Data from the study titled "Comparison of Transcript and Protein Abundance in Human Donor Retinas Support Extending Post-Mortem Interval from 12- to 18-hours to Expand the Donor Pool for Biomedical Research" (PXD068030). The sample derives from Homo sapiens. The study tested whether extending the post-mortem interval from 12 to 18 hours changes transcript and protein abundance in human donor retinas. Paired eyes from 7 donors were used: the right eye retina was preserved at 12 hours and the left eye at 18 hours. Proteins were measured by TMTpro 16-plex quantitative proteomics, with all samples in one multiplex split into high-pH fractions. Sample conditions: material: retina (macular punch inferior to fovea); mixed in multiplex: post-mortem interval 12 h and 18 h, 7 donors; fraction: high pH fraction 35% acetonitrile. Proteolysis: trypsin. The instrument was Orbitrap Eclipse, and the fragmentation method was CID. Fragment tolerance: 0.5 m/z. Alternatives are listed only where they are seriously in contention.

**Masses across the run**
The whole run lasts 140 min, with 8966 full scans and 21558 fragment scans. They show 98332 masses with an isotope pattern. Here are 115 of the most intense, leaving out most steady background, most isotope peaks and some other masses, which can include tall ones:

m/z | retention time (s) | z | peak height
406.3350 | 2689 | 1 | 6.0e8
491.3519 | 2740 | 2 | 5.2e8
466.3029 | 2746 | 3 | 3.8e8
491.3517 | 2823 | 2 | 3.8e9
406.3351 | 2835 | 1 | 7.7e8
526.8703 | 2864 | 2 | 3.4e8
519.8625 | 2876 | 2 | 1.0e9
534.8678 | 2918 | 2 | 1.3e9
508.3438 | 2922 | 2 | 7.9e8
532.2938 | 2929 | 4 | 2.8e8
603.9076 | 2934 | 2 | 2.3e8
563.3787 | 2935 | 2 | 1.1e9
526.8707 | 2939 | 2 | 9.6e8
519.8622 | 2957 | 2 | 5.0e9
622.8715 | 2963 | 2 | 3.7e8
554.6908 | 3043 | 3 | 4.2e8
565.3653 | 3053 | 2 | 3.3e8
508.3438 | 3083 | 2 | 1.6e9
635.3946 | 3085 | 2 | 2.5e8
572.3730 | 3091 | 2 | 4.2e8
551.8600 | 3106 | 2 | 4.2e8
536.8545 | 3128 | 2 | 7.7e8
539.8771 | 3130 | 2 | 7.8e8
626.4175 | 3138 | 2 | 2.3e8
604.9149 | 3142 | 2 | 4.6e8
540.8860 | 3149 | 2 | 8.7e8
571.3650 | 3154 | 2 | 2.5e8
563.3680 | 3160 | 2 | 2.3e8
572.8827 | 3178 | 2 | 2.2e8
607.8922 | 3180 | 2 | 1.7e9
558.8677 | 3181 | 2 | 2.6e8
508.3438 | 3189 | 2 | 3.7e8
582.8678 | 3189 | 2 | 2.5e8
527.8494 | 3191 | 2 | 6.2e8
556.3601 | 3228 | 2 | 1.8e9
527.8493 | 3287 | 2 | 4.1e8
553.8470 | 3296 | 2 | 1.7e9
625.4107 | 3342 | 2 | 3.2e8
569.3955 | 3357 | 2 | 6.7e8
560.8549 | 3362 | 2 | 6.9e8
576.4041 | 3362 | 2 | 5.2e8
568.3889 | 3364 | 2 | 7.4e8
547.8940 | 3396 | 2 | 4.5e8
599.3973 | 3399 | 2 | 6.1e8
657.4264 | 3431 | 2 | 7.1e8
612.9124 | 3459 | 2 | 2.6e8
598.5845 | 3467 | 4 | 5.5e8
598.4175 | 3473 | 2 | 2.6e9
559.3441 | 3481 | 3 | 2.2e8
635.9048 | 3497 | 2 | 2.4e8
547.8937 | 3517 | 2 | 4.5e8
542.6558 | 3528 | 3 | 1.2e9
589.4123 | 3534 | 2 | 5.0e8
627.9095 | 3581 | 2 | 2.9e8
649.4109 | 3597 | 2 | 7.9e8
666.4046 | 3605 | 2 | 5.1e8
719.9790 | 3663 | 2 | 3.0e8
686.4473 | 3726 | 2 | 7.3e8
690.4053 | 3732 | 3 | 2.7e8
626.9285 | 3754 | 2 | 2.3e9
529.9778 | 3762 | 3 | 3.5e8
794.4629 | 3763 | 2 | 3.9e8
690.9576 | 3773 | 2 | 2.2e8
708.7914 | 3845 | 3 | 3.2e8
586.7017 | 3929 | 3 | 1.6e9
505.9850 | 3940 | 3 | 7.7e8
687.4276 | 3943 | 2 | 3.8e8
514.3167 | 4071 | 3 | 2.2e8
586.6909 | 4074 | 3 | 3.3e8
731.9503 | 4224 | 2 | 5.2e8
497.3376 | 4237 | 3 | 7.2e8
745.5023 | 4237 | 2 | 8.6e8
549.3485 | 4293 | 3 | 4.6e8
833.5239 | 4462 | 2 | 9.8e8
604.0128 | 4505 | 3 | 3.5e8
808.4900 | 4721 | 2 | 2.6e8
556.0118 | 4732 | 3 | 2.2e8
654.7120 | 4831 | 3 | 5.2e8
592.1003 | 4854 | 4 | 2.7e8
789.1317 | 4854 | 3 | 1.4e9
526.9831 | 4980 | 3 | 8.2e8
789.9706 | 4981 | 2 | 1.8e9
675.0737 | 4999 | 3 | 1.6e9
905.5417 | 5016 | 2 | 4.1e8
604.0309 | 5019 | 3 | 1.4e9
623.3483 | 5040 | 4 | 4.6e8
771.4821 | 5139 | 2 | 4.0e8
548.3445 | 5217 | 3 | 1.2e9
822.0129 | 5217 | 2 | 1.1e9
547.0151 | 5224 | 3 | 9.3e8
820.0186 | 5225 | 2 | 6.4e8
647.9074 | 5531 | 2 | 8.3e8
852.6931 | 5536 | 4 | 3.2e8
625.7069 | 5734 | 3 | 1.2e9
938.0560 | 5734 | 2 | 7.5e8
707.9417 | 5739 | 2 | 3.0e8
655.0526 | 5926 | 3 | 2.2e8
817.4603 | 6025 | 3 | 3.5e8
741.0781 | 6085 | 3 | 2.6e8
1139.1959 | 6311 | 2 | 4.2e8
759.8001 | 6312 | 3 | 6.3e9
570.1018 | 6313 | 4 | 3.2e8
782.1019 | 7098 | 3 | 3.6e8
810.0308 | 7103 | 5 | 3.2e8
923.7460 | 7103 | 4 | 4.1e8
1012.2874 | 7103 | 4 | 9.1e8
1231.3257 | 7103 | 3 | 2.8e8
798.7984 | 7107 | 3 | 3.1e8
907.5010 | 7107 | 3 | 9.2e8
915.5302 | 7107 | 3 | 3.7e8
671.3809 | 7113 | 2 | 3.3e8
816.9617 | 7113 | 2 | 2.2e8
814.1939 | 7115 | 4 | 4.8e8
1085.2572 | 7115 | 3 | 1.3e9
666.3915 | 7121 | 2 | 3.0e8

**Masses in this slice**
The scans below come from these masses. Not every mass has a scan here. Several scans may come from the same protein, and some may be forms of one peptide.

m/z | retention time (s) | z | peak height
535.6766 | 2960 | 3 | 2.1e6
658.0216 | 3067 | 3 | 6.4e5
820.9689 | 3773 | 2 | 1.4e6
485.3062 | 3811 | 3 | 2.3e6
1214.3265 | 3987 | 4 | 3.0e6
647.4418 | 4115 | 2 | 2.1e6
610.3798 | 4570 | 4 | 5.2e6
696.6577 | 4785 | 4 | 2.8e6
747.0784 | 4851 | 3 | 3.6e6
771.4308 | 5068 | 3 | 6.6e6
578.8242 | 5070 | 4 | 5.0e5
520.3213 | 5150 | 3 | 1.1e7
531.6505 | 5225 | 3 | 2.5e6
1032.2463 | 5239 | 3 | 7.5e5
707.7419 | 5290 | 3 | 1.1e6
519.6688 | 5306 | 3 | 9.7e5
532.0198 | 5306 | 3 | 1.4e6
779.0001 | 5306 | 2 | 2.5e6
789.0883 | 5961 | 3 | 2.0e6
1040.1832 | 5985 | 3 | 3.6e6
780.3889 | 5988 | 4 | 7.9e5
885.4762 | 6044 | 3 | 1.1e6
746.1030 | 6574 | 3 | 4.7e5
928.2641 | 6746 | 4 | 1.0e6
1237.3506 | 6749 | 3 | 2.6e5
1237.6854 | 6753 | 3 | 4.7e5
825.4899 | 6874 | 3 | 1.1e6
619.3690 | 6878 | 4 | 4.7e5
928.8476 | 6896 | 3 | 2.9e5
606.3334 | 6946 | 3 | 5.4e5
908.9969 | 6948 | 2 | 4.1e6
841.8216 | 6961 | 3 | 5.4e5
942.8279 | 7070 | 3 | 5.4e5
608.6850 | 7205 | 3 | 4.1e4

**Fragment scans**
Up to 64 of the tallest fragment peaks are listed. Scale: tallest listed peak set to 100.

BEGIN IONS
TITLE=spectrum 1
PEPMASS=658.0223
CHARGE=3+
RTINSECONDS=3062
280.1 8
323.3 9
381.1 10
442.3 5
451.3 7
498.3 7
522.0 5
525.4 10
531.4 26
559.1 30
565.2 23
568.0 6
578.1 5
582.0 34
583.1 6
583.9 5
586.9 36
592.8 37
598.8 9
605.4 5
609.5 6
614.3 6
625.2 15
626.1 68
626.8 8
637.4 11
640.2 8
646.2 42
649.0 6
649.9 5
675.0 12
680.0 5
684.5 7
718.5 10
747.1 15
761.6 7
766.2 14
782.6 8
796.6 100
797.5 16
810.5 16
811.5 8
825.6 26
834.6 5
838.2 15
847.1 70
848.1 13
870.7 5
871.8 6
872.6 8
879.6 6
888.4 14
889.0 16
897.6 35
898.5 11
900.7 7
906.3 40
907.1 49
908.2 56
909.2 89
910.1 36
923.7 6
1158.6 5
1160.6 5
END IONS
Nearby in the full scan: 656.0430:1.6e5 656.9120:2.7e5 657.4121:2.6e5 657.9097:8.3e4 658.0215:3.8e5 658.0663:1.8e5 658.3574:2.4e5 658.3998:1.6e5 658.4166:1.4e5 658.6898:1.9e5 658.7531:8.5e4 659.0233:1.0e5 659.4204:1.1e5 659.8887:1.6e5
Candidates: none found

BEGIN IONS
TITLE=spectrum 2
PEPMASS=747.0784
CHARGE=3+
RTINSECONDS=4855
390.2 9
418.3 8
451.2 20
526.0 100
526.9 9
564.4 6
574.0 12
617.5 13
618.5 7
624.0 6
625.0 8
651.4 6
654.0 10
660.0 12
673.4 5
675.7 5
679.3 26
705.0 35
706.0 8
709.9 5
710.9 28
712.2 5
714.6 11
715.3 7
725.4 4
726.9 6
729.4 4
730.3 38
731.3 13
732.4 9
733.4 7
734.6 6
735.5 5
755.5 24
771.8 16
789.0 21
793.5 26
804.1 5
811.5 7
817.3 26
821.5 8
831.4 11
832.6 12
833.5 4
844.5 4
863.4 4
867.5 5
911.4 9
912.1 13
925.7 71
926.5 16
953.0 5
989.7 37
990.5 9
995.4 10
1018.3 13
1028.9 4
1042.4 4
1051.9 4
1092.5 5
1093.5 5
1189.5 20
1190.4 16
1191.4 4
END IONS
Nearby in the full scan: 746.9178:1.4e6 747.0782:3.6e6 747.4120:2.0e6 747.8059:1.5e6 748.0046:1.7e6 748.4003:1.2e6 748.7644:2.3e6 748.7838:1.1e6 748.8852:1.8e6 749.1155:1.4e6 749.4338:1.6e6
Candidates:
#1 (tmtpro)-ISIK(tmtpro)PTC(cam)TPGWQGW - 0.99
From: Calsyntenin-1 (CLSTN1, O94985)
What each peak is: {"390.2": "y3+", "418.3": "b1+", "526.0": "b4++", "625.0": "b6++", "705.0": "b7++", "730.3": "y6+", "731.3": "y6+ 13C", "755.5": "b8++", "804.1": "b9++", "811.5": "y11++", "831.4": "y7+", "832.6": "b10++", "911.4": "y13++", "925.7": "b11++", "989.7": "b12++", "1018.3": "b13++", "1092.5": "y9+", "1189.5": "y10+", "1190.4": "y10+ 13C"}

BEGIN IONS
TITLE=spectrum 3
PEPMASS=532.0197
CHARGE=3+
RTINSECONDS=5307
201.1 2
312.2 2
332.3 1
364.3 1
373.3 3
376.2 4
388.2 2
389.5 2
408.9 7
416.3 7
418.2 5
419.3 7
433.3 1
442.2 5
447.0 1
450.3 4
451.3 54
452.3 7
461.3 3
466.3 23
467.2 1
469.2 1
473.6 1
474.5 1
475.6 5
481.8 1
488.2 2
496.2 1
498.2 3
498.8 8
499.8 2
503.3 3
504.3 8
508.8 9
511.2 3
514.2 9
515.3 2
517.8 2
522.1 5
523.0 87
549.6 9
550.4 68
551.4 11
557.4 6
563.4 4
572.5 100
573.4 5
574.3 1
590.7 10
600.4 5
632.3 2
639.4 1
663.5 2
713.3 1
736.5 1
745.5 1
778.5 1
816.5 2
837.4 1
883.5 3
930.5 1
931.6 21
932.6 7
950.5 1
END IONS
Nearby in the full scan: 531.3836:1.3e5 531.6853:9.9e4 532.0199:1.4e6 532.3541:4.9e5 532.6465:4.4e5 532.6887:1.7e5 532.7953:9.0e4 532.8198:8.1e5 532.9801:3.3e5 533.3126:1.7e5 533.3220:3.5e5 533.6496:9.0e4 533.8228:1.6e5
Candidates:
#1 (tmtpro)-IITLADIVK(tmtpro) - 0.99
From: Casein kinase II subunit alpha (CSNK2A1, P68400) (or a close relative)
What each peak is: {"373.3": "b4++", "408.9": "b5++", "416.3": "y5-H2O++", "418.2": "b1+", "451.3": "y1+", "452.3": "y1+ 13C", "466.3": "b6++", "503.3": "a2+", "523.0": "b7++", "550.4": "y2+", "551.4": "y2+ 13C", "563.4": "b8-H2O++", "572.5": "b8++", "931.6": "b6+", "932.6": "b6+ 13C"}

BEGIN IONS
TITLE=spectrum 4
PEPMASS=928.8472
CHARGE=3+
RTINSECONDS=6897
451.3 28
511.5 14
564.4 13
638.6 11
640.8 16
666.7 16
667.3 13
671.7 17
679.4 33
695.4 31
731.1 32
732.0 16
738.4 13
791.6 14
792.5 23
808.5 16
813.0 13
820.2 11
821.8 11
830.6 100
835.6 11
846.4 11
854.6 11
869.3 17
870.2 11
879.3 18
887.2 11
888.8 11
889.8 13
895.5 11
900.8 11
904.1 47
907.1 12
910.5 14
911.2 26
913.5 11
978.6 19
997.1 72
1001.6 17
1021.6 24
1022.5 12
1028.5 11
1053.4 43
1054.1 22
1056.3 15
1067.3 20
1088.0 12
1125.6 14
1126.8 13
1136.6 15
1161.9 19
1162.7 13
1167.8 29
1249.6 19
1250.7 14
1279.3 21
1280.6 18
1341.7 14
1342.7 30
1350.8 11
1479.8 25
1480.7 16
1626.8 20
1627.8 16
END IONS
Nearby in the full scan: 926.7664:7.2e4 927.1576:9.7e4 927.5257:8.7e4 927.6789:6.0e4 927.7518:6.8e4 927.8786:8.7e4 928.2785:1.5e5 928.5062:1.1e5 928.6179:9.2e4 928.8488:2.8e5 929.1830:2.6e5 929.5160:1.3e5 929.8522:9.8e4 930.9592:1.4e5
Candidates:
#1 (tmtpro)-TC(cam)ATPLQEALAQAFWIDIK(tmtpro) - 0.90
From: Kynurenine--oxoglutarate transaminase 3 (KYAT3, Q6YP21)
What each peak is: {"451.3": "y1+", "564.4": "y2+", "679.4": "y3+", "695.4": "b10++", "731.1": "b11++", "738.4": "b4+", "792.5": "y4+", "830.6": "b13++", "835.6": "b5+", "904.1": "b14++", "978.6": "y5+", "997.1": "b15++", "1053.4": "b16++", "1125.6": "y6+", "1126.8": "y6+ 13C", "1167.8": "b18++"}

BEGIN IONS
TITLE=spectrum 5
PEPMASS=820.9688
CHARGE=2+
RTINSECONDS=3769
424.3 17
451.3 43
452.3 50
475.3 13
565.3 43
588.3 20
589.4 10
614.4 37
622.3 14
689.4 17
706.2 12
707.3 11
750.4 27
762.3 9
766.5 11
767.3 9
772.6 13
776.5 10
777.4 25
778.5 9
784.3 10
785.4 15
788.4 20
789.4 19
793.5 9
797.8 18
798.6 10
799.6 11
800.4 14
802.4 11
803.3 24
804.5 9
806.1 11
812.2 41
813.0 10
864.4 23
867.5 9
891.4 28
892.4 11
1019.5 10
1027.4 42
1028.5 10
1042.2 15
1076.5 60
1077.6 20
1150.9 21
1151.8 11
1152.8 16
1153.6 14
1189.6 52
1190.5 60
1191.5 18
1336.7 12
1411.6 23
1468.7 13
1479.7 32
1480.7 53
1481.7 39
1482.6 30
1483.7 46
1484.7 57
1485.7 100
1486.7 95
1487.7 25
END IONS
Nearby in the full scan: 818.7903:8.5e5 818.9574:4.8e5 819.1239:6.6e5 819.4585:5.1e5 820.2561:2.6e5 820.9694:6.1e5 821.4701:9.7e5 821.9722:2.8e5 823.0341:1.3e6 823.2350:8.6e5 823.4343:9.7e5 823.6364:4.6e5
Candidates:
#1 (tmtpro)-FLGQNYYK(tmtpro) - 0.99
From: AMP deaminase 3 (AMPD3, Q01432)
What each peak is: {"424.3": "a1+", "451.3": "y1+", "452.3": "b1+", "565.3": "b2+", "614.4": "y2+", "622.3": "b3+", "750.4": "b4+", "777.4": "y3+", "778.5": "y3+ 13C", "812.2": "precursor-H2O++", "864.4": "b5+", "891.4": "y4+", "892.4": "y4+ 13C", "1019.5": "y5+", "1027.4": "b6+", "1028.5": "b6+ 13C", "1076.5": "y6+", "1077.6": "y6+ 13C", "1189.6": "y7+", "1190.5": "b7+", "1191.5": "b7+ 13C"}

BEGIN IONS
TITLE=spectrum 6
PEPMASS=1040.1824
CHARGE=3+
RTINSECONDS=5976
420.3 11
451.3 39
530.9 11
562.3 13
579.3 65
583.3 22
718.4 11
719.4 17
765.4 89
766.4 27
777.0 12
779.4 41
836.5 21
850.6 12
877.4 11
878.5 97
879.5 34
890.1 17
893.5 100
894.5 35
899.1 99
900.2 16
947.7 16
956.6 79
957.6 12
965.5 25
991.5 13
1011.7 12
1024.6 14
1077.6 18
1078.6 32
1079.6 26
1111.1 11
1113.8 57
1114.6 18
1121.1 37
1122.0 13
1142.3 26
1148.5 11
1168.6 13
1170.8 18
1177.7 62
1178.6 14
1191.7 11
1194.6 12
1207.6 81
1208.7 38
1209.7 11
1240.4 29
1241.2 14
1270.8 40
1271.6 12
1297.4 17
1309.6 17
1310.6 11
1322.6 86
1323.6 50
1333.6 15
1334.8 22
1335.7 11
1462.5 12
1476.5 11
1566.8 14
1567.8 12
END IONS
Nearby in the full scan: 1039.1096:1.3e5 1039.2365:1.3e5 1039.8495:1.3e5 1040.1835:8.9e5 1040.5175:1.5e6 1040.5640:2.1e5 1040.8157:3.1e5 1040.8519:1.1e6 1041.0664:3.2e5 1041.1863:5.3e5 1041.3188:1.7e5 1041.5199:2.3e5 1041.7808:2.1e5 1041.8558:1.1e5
Candidates:
#1 (tmtpro)-DYPVVSIEDPFDQDDWGAWQK(tmtpro) - 0.99
From: Alpha-enolase (ENO1, P06733)
What each peak is: {"420.3": "b1+", "451.3": "y1+", "562.3": "y2-NH3+", "579.3": "y2+", "583.3": "b2+", "719.4": "y9++", "765.4": "y3+", "766.4": "y3+ 13C", "777.0": "y10++", "779.4": "b4+", "836.5": "y4+", "850.6": "y11++", "878.5": "b5+", "879.5": "b5+ 13C", "893.5": "y5+", "894.5": "y5+ 13C", "899.1": "y12++", "956.6": "y13++", "965.5": "b6+", "1077.6": "y15++", "1078.6": "b7+", "1079.6": "y6+", "1113.8": "b16++", "1121.1": "y16++", "1142.3": "b17++", "1168.6": "b18-H2O++", "1170.8": "y17++", "1177.7": "b18++", "1194.6": "y7+", "1207.6": "b8+", "1208.7": "b8+ 13C", "1270.8": "b19++", "1309.6": "y8+", "1310.6": "y8+ 13C", "1322.6": "b9+", "1323.6": "b9+ 13C", "1334.8": "b20++", "1566.8": "b11+", "1567.8": "b11+ 13C"}

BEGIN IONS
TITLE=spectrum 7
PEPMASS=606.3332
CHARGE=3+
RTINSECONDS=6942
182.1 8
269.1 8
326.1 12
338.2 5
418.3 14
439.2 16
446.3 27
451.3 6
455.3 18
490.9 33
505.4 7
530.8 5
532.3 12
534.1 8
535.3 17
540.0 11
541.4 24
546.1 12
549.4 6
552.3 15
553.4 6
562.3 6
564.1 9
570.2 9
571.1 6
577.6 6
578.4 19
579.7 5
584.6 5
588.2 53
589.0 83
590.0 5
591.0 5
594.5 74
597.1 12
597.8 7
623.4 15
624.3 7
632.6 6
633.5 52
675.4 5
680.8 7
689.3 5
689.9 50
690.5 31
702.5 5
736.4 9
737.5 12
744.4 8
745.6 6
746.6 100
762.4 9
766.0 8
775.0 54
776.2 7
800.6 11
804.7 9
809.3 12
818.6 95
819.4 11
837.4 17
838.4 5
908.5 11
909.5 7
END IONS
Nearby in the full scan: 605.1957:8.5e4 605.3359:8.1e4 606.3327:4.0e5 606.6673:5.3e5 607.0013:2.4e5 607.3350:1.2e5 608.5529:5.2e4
Candidates:
#1 (tmtpro)-LPC(cam)SFATLALLGSY - 0.90
From: Protein 4.1 (EPB41, P11171)
What each peak is: {"182.1": "y1+", "269.1": "y2+", "326.1": "y3+", "418.3": "b1+", "439.2": "y4+", "490.9": "b6++", "532.3": "b7-H2O++", "541.4": "b7++", "552.3": "y5+", "553.4": "y5+ 13C", "589.0": "b8-H2O++", "597.8": "b8++", "623.4": "y6+", "633.5": "b9++", "675.4": "b3+", "680.8": "b10-H2O++", "689.9": "b10++", "736.4": "y7+", "737.5": "b11-H2O++", "744.4": "b4-H2O+", "746.6": "b11++", "762.4": "b4+", "766.0": "b12-H2O++", "775.0": "b12++", "818.6": "b13++", "837.4": "y8+", "838.4": "y8+ 13C", "908.5": "y9+"}

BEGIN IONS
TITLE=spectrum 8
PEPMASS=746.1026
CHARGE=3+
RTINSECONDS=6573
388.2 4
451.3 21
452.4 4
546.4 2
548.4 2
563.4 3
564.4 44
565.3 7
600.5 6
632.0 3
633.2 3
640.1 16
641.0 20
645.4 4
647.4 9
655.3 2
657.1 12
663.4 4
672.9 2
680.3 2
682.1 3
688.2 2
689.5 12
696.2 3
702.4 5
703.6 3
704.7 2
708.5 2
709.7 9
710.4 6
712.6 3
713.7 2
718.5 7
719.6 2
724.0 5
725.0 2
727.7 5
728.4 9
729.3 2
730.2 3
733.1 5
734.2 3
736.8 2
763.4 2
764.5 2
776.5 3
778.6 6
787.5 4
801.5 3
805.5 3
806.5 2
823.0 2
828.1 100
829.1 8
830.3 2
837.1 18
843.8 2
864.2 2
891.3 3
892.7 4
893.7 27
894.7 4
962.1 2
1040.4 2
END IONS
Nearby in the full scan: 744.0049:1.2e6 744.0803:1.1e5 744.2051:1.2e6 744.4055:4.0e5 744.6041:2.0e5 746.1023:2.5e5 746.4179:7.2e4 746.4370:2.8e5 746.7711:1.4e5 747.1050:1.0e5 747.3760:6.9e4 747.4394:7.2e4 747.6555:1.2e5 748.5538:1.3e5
Candidates:
#1 (tmtpro)-LYVYINELC(cam)TVLK(tmtpro) - 0.99
From: Death domain-associated protein 6 (DAXX, Q9UER7)
What each peak is: {"451.3": "y1+", "452.4": "y1+ 13C", "564.4": "y2+", "565.3": "y2+ 13C", "641.0": "y8++", "657.1": "b8++", "663.4": "y3+", "680.3": "b3+", "728.4": "b9-H2O++ or b9-NH3++", "764.5": "y4+", "828.1": "b11-H2O++", "837.1": "b11++", "893.7": "b12++"}

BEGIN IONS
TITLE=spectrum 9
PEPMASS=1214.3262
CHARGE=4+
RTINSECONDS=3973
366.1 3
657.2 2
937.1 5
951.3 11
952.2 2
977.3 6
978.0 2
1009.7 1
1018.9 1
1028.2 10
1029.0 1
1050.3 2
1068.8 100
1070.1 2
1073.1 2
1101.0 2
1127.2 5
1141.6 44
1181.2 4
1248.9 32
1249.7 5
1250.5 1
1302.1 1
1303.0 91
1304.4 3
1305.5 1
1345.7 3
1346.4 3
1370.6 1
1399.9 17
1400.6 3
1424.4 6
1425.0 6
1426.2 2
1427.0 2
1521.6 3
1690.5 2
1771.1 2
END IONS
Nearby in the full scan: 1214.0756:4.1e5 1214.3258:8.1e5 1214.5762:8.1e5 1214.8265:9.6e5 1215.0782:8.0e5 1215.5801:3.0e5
Candidates: unknown

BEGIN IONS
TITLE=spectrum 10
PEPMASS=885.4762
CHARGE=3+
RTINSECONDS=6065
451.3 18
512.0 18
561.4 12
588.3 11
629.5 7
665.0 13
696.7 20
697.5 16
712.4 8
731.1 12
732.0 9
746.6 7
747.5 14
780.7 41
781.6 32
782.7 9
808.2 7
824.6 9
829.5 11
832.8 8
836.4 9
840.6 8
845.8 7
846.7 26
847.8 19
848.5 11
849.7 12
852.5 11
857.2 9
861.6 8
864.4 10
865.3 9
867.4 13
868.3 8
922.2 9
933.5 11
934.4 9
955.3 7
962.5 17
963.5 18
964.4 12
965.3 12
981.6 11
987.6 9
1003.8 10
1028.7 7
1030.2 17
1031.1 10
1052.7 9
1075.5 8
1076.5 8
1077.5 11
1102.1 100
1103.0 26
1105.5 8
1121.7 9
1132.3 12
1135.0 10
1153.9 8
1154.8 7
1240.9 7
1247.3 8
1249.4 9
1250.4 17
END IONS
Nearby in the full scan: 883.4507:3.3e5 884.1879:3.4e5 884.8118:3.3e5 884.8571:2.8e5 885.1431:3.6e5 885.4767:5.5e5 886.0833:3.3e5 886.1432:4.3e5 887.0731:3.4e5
Candidates:
#1 (tmtpro)-SPEEWPNLAYWFIQHK(tmtpro) via the M+1 peak - 0.55
#2 none of these - 0.45
From: AMP deaminase 3 (AMPD3, Q01432), if the peptide is right
What each peak is: {"451.3": "y1+", "588.3": "y2+", "629.5": "b8++", "665.0": "b9++", "747.5": "b4+", "829.5": "y4+", "933.5": "b5+", "1102.1": "b15++"}

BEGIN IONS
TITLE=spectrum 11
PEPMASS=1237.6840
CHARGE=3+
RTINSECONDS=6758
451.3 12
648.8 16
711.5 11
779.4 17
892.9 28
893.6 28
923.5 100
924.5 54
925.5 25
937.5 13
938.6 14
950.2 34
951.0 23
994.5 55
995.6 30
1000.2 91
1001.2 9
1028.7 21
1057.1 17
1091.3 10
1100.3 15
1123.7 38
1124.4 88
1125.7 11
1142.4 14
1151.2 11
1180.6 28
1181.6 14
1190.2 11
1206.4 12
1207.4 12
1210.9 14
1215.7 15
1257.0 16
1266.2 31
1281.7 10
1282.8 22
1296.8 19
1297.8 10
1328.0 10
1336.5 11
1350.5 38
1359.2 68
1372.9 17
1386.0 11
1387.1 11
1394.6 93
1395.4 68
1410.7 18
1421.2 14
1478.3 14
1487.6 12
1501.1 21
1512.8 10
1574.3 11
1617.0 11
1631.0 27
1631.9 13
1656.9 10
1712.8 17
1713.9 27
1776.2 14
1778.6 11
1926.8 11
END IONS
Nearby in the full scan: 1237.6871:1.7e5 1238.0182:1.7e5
Candidates:
#1 (tmtpro)-SLK(tmtpro)PFDFILDN(deam)VGGSTETWAPDFLK(tmtpro) - 0.90
From: NAD(P)H oxidoreductase RTN4IP1, mitochondrial (RTN4IP1, Q8WWV3)
What each peak is: {"451.3": "y1+", "648.8": "b6++", "711.5": "y3+", "892.9": "b10++", "923.5": "y5+", "924.5": "y5+ 13C", "937.5": "b3+", "994.5": "y6+", "995.6": "y6+ 13C", "1000.2": "b12++", "1028.7": "b13++", "1057.1": "b14++", "1151.2": "b16++", "1180.6": "y7+", "1181.6": "y7+ 13C", "1215.7": "b17++", "1281.7": "y8+", "1296.8": "b6+", "1297.8": "b6+ 13C", "1350.5": "b19-H2O++", "1359.2": "b19++", "1394.6": "b20++", "1410.7": "y9+", "1501.1": "b22++", "1574.3": "b23++", "1631.0": "b24++", "1712.8": "y13+"}

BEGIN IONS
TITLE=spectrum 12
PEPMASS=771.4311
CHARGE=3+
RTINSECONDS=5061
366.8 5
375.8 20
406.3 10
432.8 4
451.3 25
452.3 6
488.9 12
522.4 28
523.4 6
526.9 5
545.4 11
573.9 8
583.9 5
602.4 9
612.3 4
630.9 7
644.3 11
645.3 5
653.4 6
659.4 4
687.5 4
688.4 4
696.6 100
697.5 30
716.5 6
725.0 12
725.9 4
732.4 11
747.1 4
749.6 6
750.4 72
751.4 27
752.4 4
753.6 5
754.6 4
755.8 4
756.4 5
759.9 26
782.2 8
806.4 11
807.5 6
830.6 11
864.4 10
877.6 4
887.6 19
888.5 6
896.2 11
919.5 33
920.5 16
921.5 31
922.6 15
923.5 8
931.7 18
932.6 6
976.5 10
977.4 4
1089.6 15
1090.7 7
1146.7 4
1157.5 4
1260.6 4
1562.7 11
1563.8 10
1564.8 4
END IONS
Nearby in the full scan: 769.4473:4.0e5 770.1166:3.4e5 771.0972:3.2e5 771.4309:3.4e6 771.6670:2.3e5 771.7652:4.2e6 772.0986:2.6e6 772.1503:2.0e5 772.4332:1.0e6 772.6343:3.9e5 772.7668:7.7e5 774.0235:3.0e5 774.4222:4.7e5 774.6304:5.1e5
Candidates:
#1 (tmtpro)-TPVGFIGLGNMGNPMAK(tmtpro) - 0.99
From: 3-hydroxyisobutyrate dehydrogenase, mitochondrial (HIBADH, P31937)
What each peak is: {"375.8": "y4++", "406.3": "b1+", "432.8": "y5++", "451.3": "y1+", "452.3": "y1+ 13C", "488.9": "b7++", "522.4": "y2+", "523.4": "y2+ 13C", "526.9": "y7++", "545.4": "b8++", "573.9": "b9++", "583.9": "y8++", "602.4": "b3+", "612.3": "y9++", "630.9": "b10++", "653.4": "y3+", "659.4": "b4+", "687.5": "b11-H2O++", "696.6": "b11++", "725.0": "b12++", "732.4": "y4-H2O+", "750.4": "y4+", "751.4": "y4+ 13C", "806.4": "b5+", "807.5": "b5+ 13C", "830.6": "b14++", "864.4": "y5+", "896.2": "b15++", "919.5": "b6+", "920.5": "b6+ 13C", "921.5": "y6+", "922.6": "y6+ 13C", "931.7": "b16++", "976.5": "b7+", "977.4": "b7+ 13C", "1089.6": "b8+", "1090.7": "b8+ 13C", "1146.7": "b9+", "1260.6": "b10+", "1562.7": "b13+", "1563.8": "b13+ 13C"}

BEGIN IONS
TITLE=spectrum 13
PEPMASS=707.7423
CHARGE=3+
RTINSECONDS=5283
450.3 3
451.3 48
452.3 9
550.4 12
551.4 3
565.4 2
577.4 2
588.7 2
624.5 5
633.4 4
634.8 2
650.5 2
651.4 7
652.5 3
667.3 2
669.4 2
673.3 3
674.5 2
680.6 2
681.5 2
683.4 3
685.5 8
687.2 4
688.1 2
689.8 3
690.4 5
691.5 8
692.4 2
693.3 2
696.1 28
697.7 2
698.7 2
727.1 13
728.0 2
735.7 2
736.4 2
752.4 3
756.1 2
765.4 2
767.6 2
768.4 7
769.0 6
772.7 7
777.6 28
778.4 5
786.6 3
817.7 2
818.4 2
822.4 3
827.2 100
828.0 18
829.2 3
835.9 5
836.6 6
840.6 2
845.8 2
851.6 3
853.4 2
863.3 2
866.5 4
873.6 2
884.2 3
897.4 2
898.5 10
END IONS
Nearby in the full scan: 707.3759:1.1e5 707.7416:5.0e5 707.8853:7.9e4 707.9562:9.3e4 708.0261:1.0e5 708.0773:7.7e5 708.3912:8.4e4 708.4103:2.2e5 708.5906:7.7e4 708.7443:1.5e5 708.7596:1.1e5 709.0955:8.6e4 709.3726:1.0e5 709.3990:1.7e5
Candidates:
#1 (tmtpro)-FLSLGPFSDTTTVK(tmtpro) - 0.99
From: Cadherin-7 (CDH7, Q9ULB5)
What each peak is: {"451.3": "y1+", "550.4": "y2+", "551.4": "y2+ 13C", "633.4": "y3-H2O+", "651.4": "y3+", "727.1": "b11-H2O++ or y11-NH3++", "777.6": "b12-H2O++", "822.4": "b5+", "827.2": "b13-H2O++"}

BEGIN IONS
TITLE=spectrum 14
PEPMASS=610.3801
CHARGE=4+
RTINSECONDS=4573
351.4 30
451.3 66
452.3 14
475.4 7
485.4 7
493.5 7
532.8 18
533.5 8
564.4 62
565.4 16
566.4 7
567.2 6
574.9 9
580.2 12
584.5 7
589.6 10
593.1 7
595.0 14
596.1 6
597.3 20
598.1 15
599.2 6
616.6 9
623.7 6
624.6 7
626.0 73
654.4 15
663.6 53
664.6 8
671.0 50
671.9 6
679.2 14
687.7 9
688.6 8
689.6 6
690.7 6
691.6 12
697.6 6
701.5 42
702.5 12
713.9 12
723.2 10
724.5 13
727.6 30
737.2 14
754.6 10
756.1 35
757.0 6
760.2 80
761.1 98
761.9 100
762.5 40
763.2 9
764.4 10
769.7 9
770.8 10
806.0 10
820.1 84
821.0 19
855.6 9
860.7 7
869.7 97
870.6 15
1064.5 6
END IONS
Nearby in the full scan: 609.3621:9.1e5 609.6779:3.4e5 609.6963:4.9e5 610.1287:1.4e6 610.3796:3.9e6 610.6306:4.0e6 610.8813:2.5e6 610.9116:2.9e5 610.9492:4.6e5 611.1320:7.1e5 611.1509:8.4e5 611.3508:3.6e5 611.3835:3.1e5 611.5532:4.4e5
Candidates:
#1 (tmtpro)-VLK(tmtpro)DEFLGQVHLK(tmtpro) - 0.99
From: Calpain-5 (CAPN5, O15484)
What each peak is: {"351.4": "y3++", "451.3": "y1+", "452.3": "y1+ 13C", "475.4": "b3++", "493.5": "y6++", "532.8": "b4++", "564.4": "y2+", "565.4": "y2+ 13C", "597.3": "b5++", "623.7": "y8++", "626.0": "b11+++", "663.6": "b12+++", "671.0": "b6++", "701.5": "y3+", "702.5": "y3+ 13C", "727.6": "b7++", "756.1": "b8++", "820.1": "b9++", "860.7": "b10-H2O++", "869.7": "b10++"}

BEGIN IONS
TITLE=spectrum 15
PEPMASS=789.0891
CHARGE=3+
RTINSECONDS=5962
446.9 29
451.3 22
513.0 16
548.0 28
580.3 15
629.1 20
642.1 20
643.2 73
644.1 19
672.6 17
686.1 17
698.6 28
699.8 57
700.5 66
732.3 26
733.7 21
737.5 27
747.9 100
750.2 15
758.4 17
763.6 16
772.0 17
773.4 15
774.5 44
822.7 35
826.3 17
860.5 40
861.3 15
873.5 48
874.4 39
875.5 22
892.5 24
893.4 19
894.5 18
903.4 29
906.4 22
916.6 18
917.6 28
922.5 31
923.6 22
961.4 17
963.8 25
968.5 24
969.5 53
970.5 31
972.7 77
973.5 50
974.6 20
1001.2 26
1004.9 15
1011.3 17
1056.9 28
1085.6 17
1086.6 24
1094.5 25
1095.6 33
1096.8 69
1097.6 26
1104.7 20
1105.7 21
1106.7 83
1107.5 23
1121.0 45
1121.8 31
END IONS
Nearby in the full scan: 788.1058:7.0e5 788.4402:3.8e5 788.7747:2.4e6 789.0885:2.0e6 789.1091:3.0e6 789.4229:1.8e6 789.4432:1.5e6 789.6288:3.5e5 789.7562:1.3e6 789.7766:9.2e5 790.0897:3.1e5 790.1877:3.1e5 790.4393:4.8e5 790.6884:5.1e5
Candidates:
#1 (tmtpro)-LNSLC(cam)MAWLVDHVYAIR - 0.99
From: Serine/threonine-protein phosphatase 2A 65 kDa regulatory subunit A alpha isoform (PPP2R1A, P30153) (or a close relative)
What each peak is: {"732.3": "b4+", "737.5": "y12++", "758.4": "y6+", "873.5": "y7+", "892.5": "b5+", "917.6": "y15++", "922.5": "b13++", "972.7": "y8+", "973.5": "y8+ 13C", "1085.6": "y9+", "1094.5": "b7+"}

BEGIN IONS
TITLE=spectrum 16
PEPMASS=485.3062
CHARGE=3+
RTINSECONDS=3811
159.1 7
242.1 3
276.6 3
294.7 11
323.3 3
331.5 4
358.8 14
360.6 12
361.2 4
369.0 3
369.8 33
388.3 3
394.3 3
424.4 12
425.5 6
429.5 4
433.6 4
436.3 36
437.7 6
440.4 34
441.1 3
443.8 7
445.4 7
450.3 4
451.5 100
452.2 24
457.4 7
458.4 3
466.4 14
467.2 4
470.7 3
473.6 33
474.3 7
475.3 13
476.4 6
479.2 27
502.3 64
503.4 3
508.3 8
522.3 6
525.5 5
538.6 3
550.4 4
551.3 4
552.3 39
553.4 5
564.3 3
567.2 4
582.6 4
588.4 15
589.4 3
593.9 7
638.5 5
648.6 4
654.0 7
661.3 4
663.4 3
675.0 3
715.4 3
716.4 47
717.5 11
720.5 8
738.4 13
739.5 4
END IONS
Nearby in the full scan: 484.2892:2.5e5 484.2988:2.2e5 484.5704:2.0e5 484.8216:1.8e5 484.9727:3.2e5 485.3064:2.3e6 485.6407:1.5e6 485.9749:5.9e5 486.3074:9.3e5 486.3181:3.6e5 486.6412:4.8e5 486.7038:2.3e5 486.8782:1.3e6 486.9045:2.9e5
Candidates:
#1 (tmtpro)-AVLQWTK(tmtpro) - 0.95
From: ERO1-like protein alpha (ERO1A, Q96HE7)
What each peak is: {"159.1": "Imm-W", "294.7": "b3++", "358.8": "b4++", "369.8": "y3++", "451.5": "y1+ or b5++", "475.3": "b2+", "476.4": "b2+ 13C", "479.2": "precursor-H2O+++", "502.3": "b6++", "552.3": "y2+", "553.4": "y2+ 13C", "588.4": "b3+", "589.4": "b3+ 13C", "716.4": "b4+", "717.5": "b4+ 13C", "720.5": "y3-H2O+", "738.4": "y3+", "739.5": "y3+ 13C"}

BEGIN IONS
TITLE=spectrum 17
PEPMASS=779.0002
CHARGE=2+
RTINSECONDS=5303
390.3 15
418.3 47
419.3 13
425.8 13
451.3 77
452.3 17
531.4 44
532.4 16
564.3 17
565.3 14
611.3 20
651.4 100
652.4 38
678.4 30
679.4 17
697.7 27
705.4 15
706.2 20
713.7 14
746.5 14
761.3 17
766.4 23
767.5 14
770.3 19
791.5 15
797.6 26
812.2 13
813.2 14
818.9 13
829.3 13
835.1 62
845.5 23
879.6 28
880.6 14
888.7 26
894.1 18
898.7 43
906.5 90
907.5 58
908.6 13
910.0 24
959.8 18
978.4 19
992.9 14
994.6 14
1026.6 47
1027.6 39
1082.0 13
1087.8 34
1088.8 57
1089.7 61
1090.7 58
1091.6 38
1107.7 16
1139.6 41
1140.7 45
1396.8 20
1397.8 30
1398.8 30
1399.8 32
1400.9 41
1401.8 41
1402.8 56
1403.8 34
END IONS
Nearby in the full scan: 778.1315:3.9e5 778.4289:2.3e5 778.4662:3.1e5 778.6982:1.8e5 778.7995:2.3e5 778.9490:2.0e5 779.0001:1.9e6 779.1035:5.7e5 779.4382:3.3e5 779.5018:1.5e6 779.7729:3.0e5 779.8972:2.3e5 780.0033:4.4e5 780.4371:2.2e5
Candidates:
#1 (tmtpro)-LIFLDSIK(tmtpro) - 0.99
From: A-kinase anchor protein 9 (AKAP9, Q99996)
What each peak is: {"390.3": "a1+", "418.3": "b1+", "419.3": "b1+ 13C", "451.3": "y1+", "452.3": "y1+ 13C", "531.4": "b2+", "532.4": "b2+ 13C", "564.3": "y2+", "651.4": "y3+", "652.4": "y3+ 13C", "678.4": "b3+", "679.4": "b3+ 13C", "766.4": "y4+", "767.5": "y4+ 13C", "791.5": "b4+", "879.6": "y5+", "880.6": "y5+ 13C", "906.5": "b5+", "907.5": "b5+ 13C", "1026.6": "y6+", "1139.6": "y7+"}

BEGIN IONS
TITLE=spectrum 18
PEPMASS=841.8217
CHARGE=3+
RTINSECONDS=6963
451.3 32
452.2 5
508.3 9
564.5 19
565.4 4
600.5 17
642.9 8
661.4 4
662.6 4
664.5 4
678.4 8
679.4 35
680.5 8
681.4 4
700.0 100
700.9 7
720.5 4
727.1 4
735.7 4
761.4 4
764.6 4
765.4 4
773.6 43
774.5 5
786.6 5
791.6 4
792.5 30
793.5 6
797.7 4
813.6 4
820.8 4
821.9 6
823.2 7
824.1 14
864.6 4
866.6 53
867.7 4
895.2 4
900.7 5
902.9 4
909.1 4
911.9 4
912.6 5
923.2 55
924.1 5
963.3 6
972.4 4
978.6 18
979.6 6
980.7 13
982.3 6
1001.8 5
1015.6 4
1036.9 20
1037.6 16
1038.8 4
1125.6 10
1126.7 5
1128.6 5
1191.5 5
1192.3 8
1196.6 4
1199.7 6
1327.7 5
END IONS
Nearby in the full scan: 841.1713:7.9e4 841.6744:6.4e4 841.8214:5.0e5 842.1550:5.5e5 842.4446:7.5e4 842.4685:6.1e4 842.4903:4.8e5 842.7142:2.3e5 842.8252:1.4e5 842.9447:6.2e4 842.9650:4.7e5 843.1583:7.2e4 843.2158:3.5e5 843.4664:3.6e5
Against scan 4, the neutral mass is about 261.08 Da lighter. Shared peaks include that scan's y1+, y2+, y3+, y4+, y5+ and y6+. Moved by the same mass, divided by the ion's charge: that scan's b11++ to 600.5 (b9++ here), b13++ to 700.0 (b11++ here), b14++ to 773.6 (b12++ here), b15++ to 866.6 (b13++ here), b16++ to 923.2 (b14++ here).
Candidates:
#1 (tmtpro)-ATPLQEALAQAFWIDIK(tmtpro) - 0.99
From: Kynurenine--oxoglutarate transaminase 3 (KYAT3, Q6YP21)
What each peak is: {"451.3": "y1+", "452.2": "y1+ 13C", "508.3": "b7++", "564.5": "y2+", "565.4": "y2+ 13C", "600.5": "b9++", "661.4": "y3-H2O+", "664.5": "b10++", "679.4": "y3+", "680.5": "y3+ 13C", "700.0": "b11++", "773.6": "b12++", "792.5": "y4+", "793.5": "y4+ 13C", "866.6": "b13++", "923.2": "b14++", "978.6": "y5+", "979.6": "y5+ 13C", "980.7": "b15++", "1015.6": "b7+", "1036.9": "b16++", "1125.6": "y6+", "1126.7": "y6+ 13C", "1128.6": "b8+", "1196.6": "y7+", "1199.7": "b9+", "1327.7": "b10+"}

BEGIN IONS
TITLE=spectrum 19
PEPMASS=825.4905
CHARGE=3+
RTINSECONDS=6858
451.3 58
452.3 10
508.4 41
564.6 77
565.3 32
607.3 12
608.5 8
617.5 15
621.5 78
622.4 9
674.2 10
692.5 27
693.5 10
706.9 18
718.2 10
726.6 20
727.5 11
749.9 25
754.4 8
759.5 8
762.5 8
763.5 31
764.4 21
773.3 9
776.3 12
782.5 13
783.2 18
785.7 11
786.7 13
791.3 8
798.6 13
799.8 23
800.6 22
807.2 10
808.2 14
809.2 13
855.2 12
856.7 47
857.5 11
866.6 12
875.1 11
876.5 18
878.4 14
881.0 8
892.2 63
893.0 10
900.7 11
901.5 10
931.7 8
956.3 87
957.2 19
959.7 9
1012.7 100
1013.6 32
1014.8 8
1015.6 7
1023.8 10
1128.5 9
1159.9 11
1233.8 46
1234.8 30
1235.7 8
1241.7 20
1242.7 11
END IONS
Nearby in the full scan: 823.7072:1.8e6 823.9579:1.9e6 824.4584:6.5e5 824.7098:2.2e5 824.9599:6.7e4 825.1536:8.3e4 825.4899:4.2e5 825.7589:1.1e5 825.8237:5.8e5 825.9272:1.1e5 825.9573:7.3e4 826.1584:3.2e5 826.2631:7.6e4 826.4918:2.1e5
Candidates:
#1 (tmtpro)-DN(deam)TIEHLLPLFLAQLK(tmtpro) - 0.90
From: Serine/threonine-protein phosphatase 2A 65 kDa regulatory subunit A alpha isoform (PPP2R1A, P30153)
What each peak is: {"451.3": "y1+", "452.3": "y1+ 13C", "508.4": "b6++", "564.6": "y2+ or b7++", "617.5": "y8++", "621.5": "b8++", "674.2": "y9++", "692.5": "y3+", "693.5": "y3+ 13C", "726.6": "b10++", "763.5": "y4+", "856.7": "b12++", "876.5": "y5+", "878.4": "b5+", "892.2": "b13++", "956.3": "b14++", "1012.7": "b15++", "1023.8": "y6+", "1128.5": "b7+", "1233.8": "y8+", "1234.8": "y8+ 13C", "1241.7": "b8+", "1242.7": "b8+ 13C"}

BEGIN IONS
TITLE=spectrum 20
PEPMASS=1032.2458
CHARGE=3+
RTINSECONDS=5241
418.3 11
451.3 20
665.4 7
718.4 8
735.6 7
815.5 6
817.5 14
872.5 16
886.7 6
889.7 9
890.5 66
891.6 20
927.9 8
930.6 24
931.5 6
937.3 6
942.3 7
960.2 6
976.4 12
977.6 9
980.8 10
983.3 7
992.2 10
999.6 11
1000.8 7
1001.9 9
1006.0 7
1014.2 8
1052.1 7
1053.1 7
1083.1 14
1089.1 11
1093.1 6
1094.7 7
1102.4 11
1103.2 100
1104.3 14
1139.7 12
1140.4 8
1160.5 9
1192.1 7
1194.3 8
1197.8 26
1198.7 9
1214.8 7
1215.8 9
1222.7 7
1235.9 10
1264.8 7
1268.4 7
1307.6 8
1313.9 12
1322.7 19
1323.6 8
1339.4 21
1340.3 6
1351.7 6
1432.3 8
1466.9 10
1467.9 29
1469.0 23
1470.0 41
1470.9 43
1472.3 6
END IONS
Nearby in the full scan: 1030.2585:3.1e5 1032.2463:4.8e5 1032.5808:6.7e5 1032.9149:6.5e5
Candidates:
#1 (tmtpro)-IWNVIYEENC(cam)FK(tmtpro)PQTIK(tmtpro) - 0.99
From: ERO1-like protein alpha (ERO1A, Q96HE7)
What each peak is: {"418.3": "b1+", "451.3": "y1+", "665.4": "y3+", "718.4": "b3+", "735.6": "y7++", "815.5": "y8++", "817.5": "b4+", "872.5": "y9++ or y5-H2O+", "890.5": "y5+", "891.6": "y5+ 13C", "930.6": "b5+", "931.5": "b5+ 13C", "937.3": "y10++", "1001.9": "y11++", "1083.1": "y12++", "1103.2": "b12++", "1139.7": "y13++", "1215.8": "b14++", "1222.7": "b7+", "1313.9": "b16-H2O++", "1322.7": "b16++ or y6+", "1339.4": "y16++", "1351.7": "b8+", "1470.0": "y7+", "1470.9": "y7+ 13C"}

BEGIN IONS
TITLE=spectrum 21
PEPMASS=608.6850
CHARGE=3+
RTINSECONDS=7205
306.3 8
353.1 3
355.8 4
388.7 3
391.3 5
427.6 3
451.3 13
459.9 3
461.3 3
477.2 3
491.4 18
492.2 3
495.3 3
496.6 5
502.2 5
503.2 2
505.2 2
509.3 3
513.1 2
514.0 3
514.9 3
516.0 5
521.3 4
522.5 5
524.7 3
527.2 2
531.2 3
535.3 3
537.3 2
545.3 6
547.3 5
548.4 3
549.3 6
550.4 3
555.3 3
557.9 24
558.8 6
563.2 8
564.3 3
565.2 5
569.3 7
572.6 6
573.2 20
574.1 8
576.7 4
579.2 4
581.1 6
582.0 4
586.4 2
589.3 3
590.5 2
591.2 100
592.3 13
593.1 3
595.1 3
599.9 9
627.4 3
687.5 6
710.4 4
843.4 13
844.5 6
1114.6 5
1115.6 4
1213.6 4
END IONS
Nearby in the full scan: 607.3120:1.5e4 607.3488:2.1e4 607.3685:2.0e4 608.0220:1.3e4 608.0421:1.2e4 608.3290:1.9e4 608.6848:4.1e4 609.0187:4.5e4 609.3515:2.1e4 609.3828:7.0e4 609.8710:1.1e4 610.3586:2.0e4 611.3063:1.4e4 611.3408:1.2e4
Candidates:
#1 FGANAILGVSLAVC(cam)K(tmtpro) - 0.99
From: Alpha-enolase (ENO1, P06733) (or a close relative)
What each peak is: {"306.3": "y2++", "451.3": "y1+", "461.3": "b5+", "491.4": "y6++", "557.9": "b12++", "569.3": "y8++", "710.4": "y3+", "843.4": "b9+", "844.5": "b9+ 13C", "1114.6": "b12+", "1115.6": "b12+ 13C", "1213.6": "b13+"}

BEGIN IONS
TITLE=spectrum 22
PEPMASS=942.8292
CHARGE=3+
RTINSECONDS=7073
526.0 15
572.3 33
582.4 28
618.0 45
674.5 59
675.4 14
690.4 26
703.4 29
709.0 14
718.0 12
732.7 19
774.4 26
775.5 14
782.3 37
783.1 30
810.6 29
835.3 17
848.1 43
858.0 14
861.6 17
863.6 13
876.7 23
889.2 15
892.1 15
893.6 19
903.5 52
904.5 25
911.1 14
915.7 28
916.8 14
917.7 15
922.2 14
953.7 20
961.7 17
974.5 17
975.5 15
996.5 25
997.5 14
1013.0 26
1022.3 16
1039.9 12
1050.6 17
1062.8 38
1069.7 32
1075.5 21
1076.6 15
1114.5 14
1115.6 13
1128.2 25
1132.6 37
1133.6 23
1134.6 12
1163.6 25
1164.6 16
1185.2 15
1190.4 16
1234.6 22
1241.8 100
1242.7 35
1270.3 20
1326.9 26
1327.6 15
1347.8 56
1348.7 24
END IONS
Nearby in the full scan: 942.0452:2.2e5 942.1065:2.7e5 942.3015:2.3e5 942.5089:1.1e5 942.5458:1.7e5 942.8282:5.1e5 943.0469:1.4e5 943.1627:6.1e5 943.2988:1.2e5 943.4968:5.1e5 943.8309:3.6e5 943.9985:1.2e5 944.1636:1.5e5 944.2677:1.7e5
Candidates:
#1 (tmtpro)-IC(cam)NNMLLAISM(ox)IGTAEAMNLGIR - 0.99
From: 3-hydroxyisobutyrate dehydrogenase, mitochondrial (HIBADH, P31937)
What each peak is: {"572.3": "y5+", "618.0": "b8++", "703.4": "y6+", "774.4": "y7+", "775.5": "y7+ 13C", "782.3": "b11-H2O++", "848.1": "b12++", "876.7": "b13++", "889.2": "y17++", "903.5": "y8+", "904.5": "y8+ 13C", "974.5": "y9+", "1050.6": "b6+", "1062.8": "b17++", "1075.5": "y10+", "1076.6": "y10+ 13C", "1128.2": "b18++", "1132.6": "y11+", "1133.6": "y11+ 13C", "1163.6": "b7+", "1164.6": "b7+ 13C", "1185.2": "b19++", "1234.6": "b8+", "1241.8": "b20++", "1270.3": "b21++", "1326.9": "b22++", "1347.8": "b9+", "1348.7": "b9+ 13C"}

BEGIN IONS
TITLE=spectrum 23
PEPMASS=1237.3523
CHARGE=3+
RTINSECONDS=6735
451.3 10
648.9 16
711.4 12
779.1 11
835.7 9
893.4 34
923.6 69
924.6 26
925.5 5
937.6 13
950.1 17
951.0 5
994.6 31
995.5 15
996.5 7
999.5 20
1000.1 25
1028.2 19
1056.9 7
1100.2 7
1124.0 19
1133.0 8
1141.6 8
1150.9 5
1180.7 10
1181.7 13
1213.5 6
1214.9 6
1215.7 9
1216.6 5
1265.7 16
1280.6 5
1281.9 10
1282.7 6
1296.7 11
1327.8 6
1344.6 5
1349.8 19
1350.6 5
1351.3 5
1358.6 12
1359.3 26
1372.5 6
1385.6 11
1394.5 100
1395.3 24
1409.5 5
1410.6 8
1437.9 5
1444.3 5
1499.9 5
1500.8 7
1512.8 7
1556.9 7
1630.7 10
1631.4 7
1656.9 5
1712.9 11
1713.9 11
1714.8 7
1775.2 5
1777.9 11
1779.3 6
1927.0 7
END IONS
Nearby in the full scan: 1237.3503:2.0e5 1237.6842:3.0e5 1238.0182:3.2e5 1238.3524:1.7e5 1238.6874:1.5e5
Relative to scan 11, this peptide measures about 1.00 Da lighter. The peaks in common include scan 11's y1+, y3+, y5+, y6+, y7+, y8+, y9+ and y13+.
Candidates:
#1 (tmtpro)-SLK(tmtpro)PFDFILDNVGGSTETWAPDFLK(tmtpro) - 0.99
From: NAD(P)H oxidoreductase RTN4IP1, mitochondrial (RTN4IP1, Q8WWV3)
What each peak is: {"451.3": "y1+", "648.9": "b6++", "711.4": "y3+", "779.1": "b8++", "835.7": "b9++", "893.4": "b10++", "923.6": "y5+", "924.6": "y5+ 13C", "937.6": "b3+", "950.1": "b11++", "994.6": "y6+", "995.5": "y6+ 13C", "999.5": "b12++", "1028.2": "b13++", "1100.2": "b15++", "1141.6": "b16-H2O++", "1150.9": "b16++", "1180.7": "y7+", "1181.7": "b5+", "1265.7": "b18++", "1281.9": "y8+", "1296.7": "b6+", "1349.8": "b19-H2O++", "1358.6": "b19++", "1394.5": "b20++", "1410.6": "y9+", "1500.8": "b22++", "1556.9": "b8+", "1630.7": "b24++", "1712.9": "y13+", "1713.9": "y13+ 13C"}

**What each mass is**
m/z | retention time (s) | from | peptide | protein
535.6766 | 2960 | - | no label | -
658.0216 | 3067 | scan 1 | no label | -
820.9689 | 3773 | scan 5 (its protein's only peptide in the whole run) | (tmtpro)-FLGQNYYK(tmtpro) | AMPD3 (rests on one peptide)
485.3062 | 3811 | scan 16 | (tmtpro)-AVLQWTK(tmtpro) | ERO1A
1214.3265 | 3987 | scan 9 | no label | -
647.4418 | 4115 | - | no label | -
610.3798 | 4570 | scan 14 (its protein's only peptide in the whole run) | (tmtpro)-VLK(tmtpro)DEFLGQVHLK(tmtpro) | CAPN5 (rests on one peptide)
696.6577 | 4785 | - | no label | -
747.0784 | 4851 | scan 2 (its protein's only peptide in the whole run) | (tmtpro)-ISIK(tmtpro)PTC(cam)TPGWQGW | CLSTN1 (rests on one peptide)
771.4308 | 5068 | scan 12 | (tmtpro)-TPVGFIGLGNMGNPMAK(tmtpro) | HIBADH
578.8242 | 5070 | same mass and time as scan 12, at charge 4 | (tmtpro)-TPVGFIGLGNMGNPMAK(tmtpro) | HIBADH
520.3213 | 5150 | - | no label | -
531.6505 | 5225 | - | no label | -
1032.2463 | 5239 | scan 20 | (tmtpro)-IWNVIYEENC(cam)FK(tmtpro)PQTIK(tmtpro) | ERO1A
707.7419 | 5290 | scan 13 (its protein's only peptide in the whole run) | (tmtpro)-FLSLGPFSDTTTVK(tmtpro) | CDH7 (rests on one peptide)
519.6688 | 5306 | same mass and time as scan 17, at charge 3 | (tmtpro)-LIFLDSIK(tmtpro) | AKAP9
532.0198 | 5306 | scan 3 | (tmtpro)-IITLADIVK(tmtpro) | CSNK2A1 (or a close relative)
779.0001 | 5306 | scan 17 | (tmtpro)-LIFLDSIK(tmtpro) | AKAP9
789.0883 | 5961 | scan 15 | (tmtpro)-LNSLC(cam)MAWLVDHVYAIR | PPP2R1A (or a close relative)
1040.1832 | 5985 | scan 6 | (tmtpro)-DYPVVSIEDPFDQDDWGAWQK(tmtpro) | ENO1
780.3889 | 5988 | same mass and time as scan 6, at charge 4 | (tmtpro)-DYPVVSIEDPFDQDDWGAWQK(tmtpro) | ENO1
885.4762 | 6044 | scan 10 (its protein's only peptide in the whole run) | (tmtpro)-SPEEWPNLAYWFIQHK(tmtpro) via the M+1 peak (uncertain) | AMPD3, if the peptide is right (rests on one peptide)
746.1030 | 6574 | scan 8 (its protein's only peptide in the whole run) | (tmtpro)-LYVYINELC(cam)TVLK(tmtpro) | DAXX (rests on one peptide)
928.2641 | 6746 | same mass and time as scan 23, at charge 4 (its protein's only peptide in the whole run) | (tmtpro)-SLK(tmtpro)PFDFILDNVGGSTETWAPDFLK(tmtpro) | RTN4IP1 (rests on one peptide)
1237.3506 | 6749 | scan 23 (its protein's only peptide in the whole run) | (tmtpro)-SLK(tmtpro)PFDFILDNVGGSTETWAPDFLK(tmtpro) | RTN4IP1 (rests on one peptide)
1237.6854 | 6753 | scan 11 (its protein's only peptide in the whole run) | (tmtpro)-SLK(tmtpro)PFDFILDN(deam)VGGSTETWAPDFLK(tmtpro) | RTN4IP1 (rests on one peptide)
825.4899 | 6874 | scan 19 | (tmtpro)-DN(deam)TIEHLLPLFLAQLK(tmtpro) | PPP2R1A
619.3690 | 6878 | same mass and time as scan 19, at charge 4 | (tmtpro)-DN(deam)TIEHLLPLFLAQLK(tmtpro) | PPP2R1A
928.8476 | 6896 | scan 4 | (tmtpro)-TC(cam)ATPLQEALAQAFWIDIK(tmtpro) | KYAT3
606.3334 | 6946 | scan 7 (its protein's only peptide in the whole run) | (tmtpro)-LPC(cam)SFATLALLGSY | EPB41 (rests on one peptide)
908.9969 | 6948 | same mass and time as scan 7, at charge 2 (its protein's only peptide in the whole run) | (tmtpro)-LPC(cam)SFATLALLGSY | EPB41 (rests on one peptide)
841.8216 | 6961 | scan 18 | (tmtpro)-ATPLQEALAQAFWIDIK(tmtpro) | KYAT3
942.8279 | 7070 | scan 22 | (tmtpro)-IC(cam)NNMLLAISM(ox)IGTAEAMNLGIR | HIBADH
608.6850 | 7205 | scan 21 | FGANAILGVSLAVC(cam)K(tmtpro) | ENO1 (or a close relative)

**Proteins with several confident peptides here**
- Scans 4 and 18: 2 peptides of Kynurenine--oxoglutarate transaminase 3 (KYAT3, Q6YP21). These scans cover residues 312-330 of its 454 residues.
- Scans 6 and 21: 2 peptides of Alpha-enolase (ENO1, P06733). These scans cover residues 106-120 and 286-306 of its 434 residues. 1 of the peptides could also come from a close relative.
- Scans 12 and 22: 2 peptides of 3-hydroxyisobutyrate dehydrogenase, mitochondrial (HIBADH, P31937). These scans cover residues 40-56 and 210-232 of its 336 residues.
- Scans 15 and 19: 2 peptides of Serine/threonine-protein phosphatase 2A 65 kDa regulatory subunit A alpha isoform (PPP2R1A, P30153). These scans cover residues 359-374 and 443-459 of its 589 residues. 1 of the peptides could also come from a close relative.
- Scans 16 and 20: 2 peptides of ERO1-like protein alpha (ERO1A, Q96HE7). These scans cover residues 151-157 and 199-215 of its 468 residues.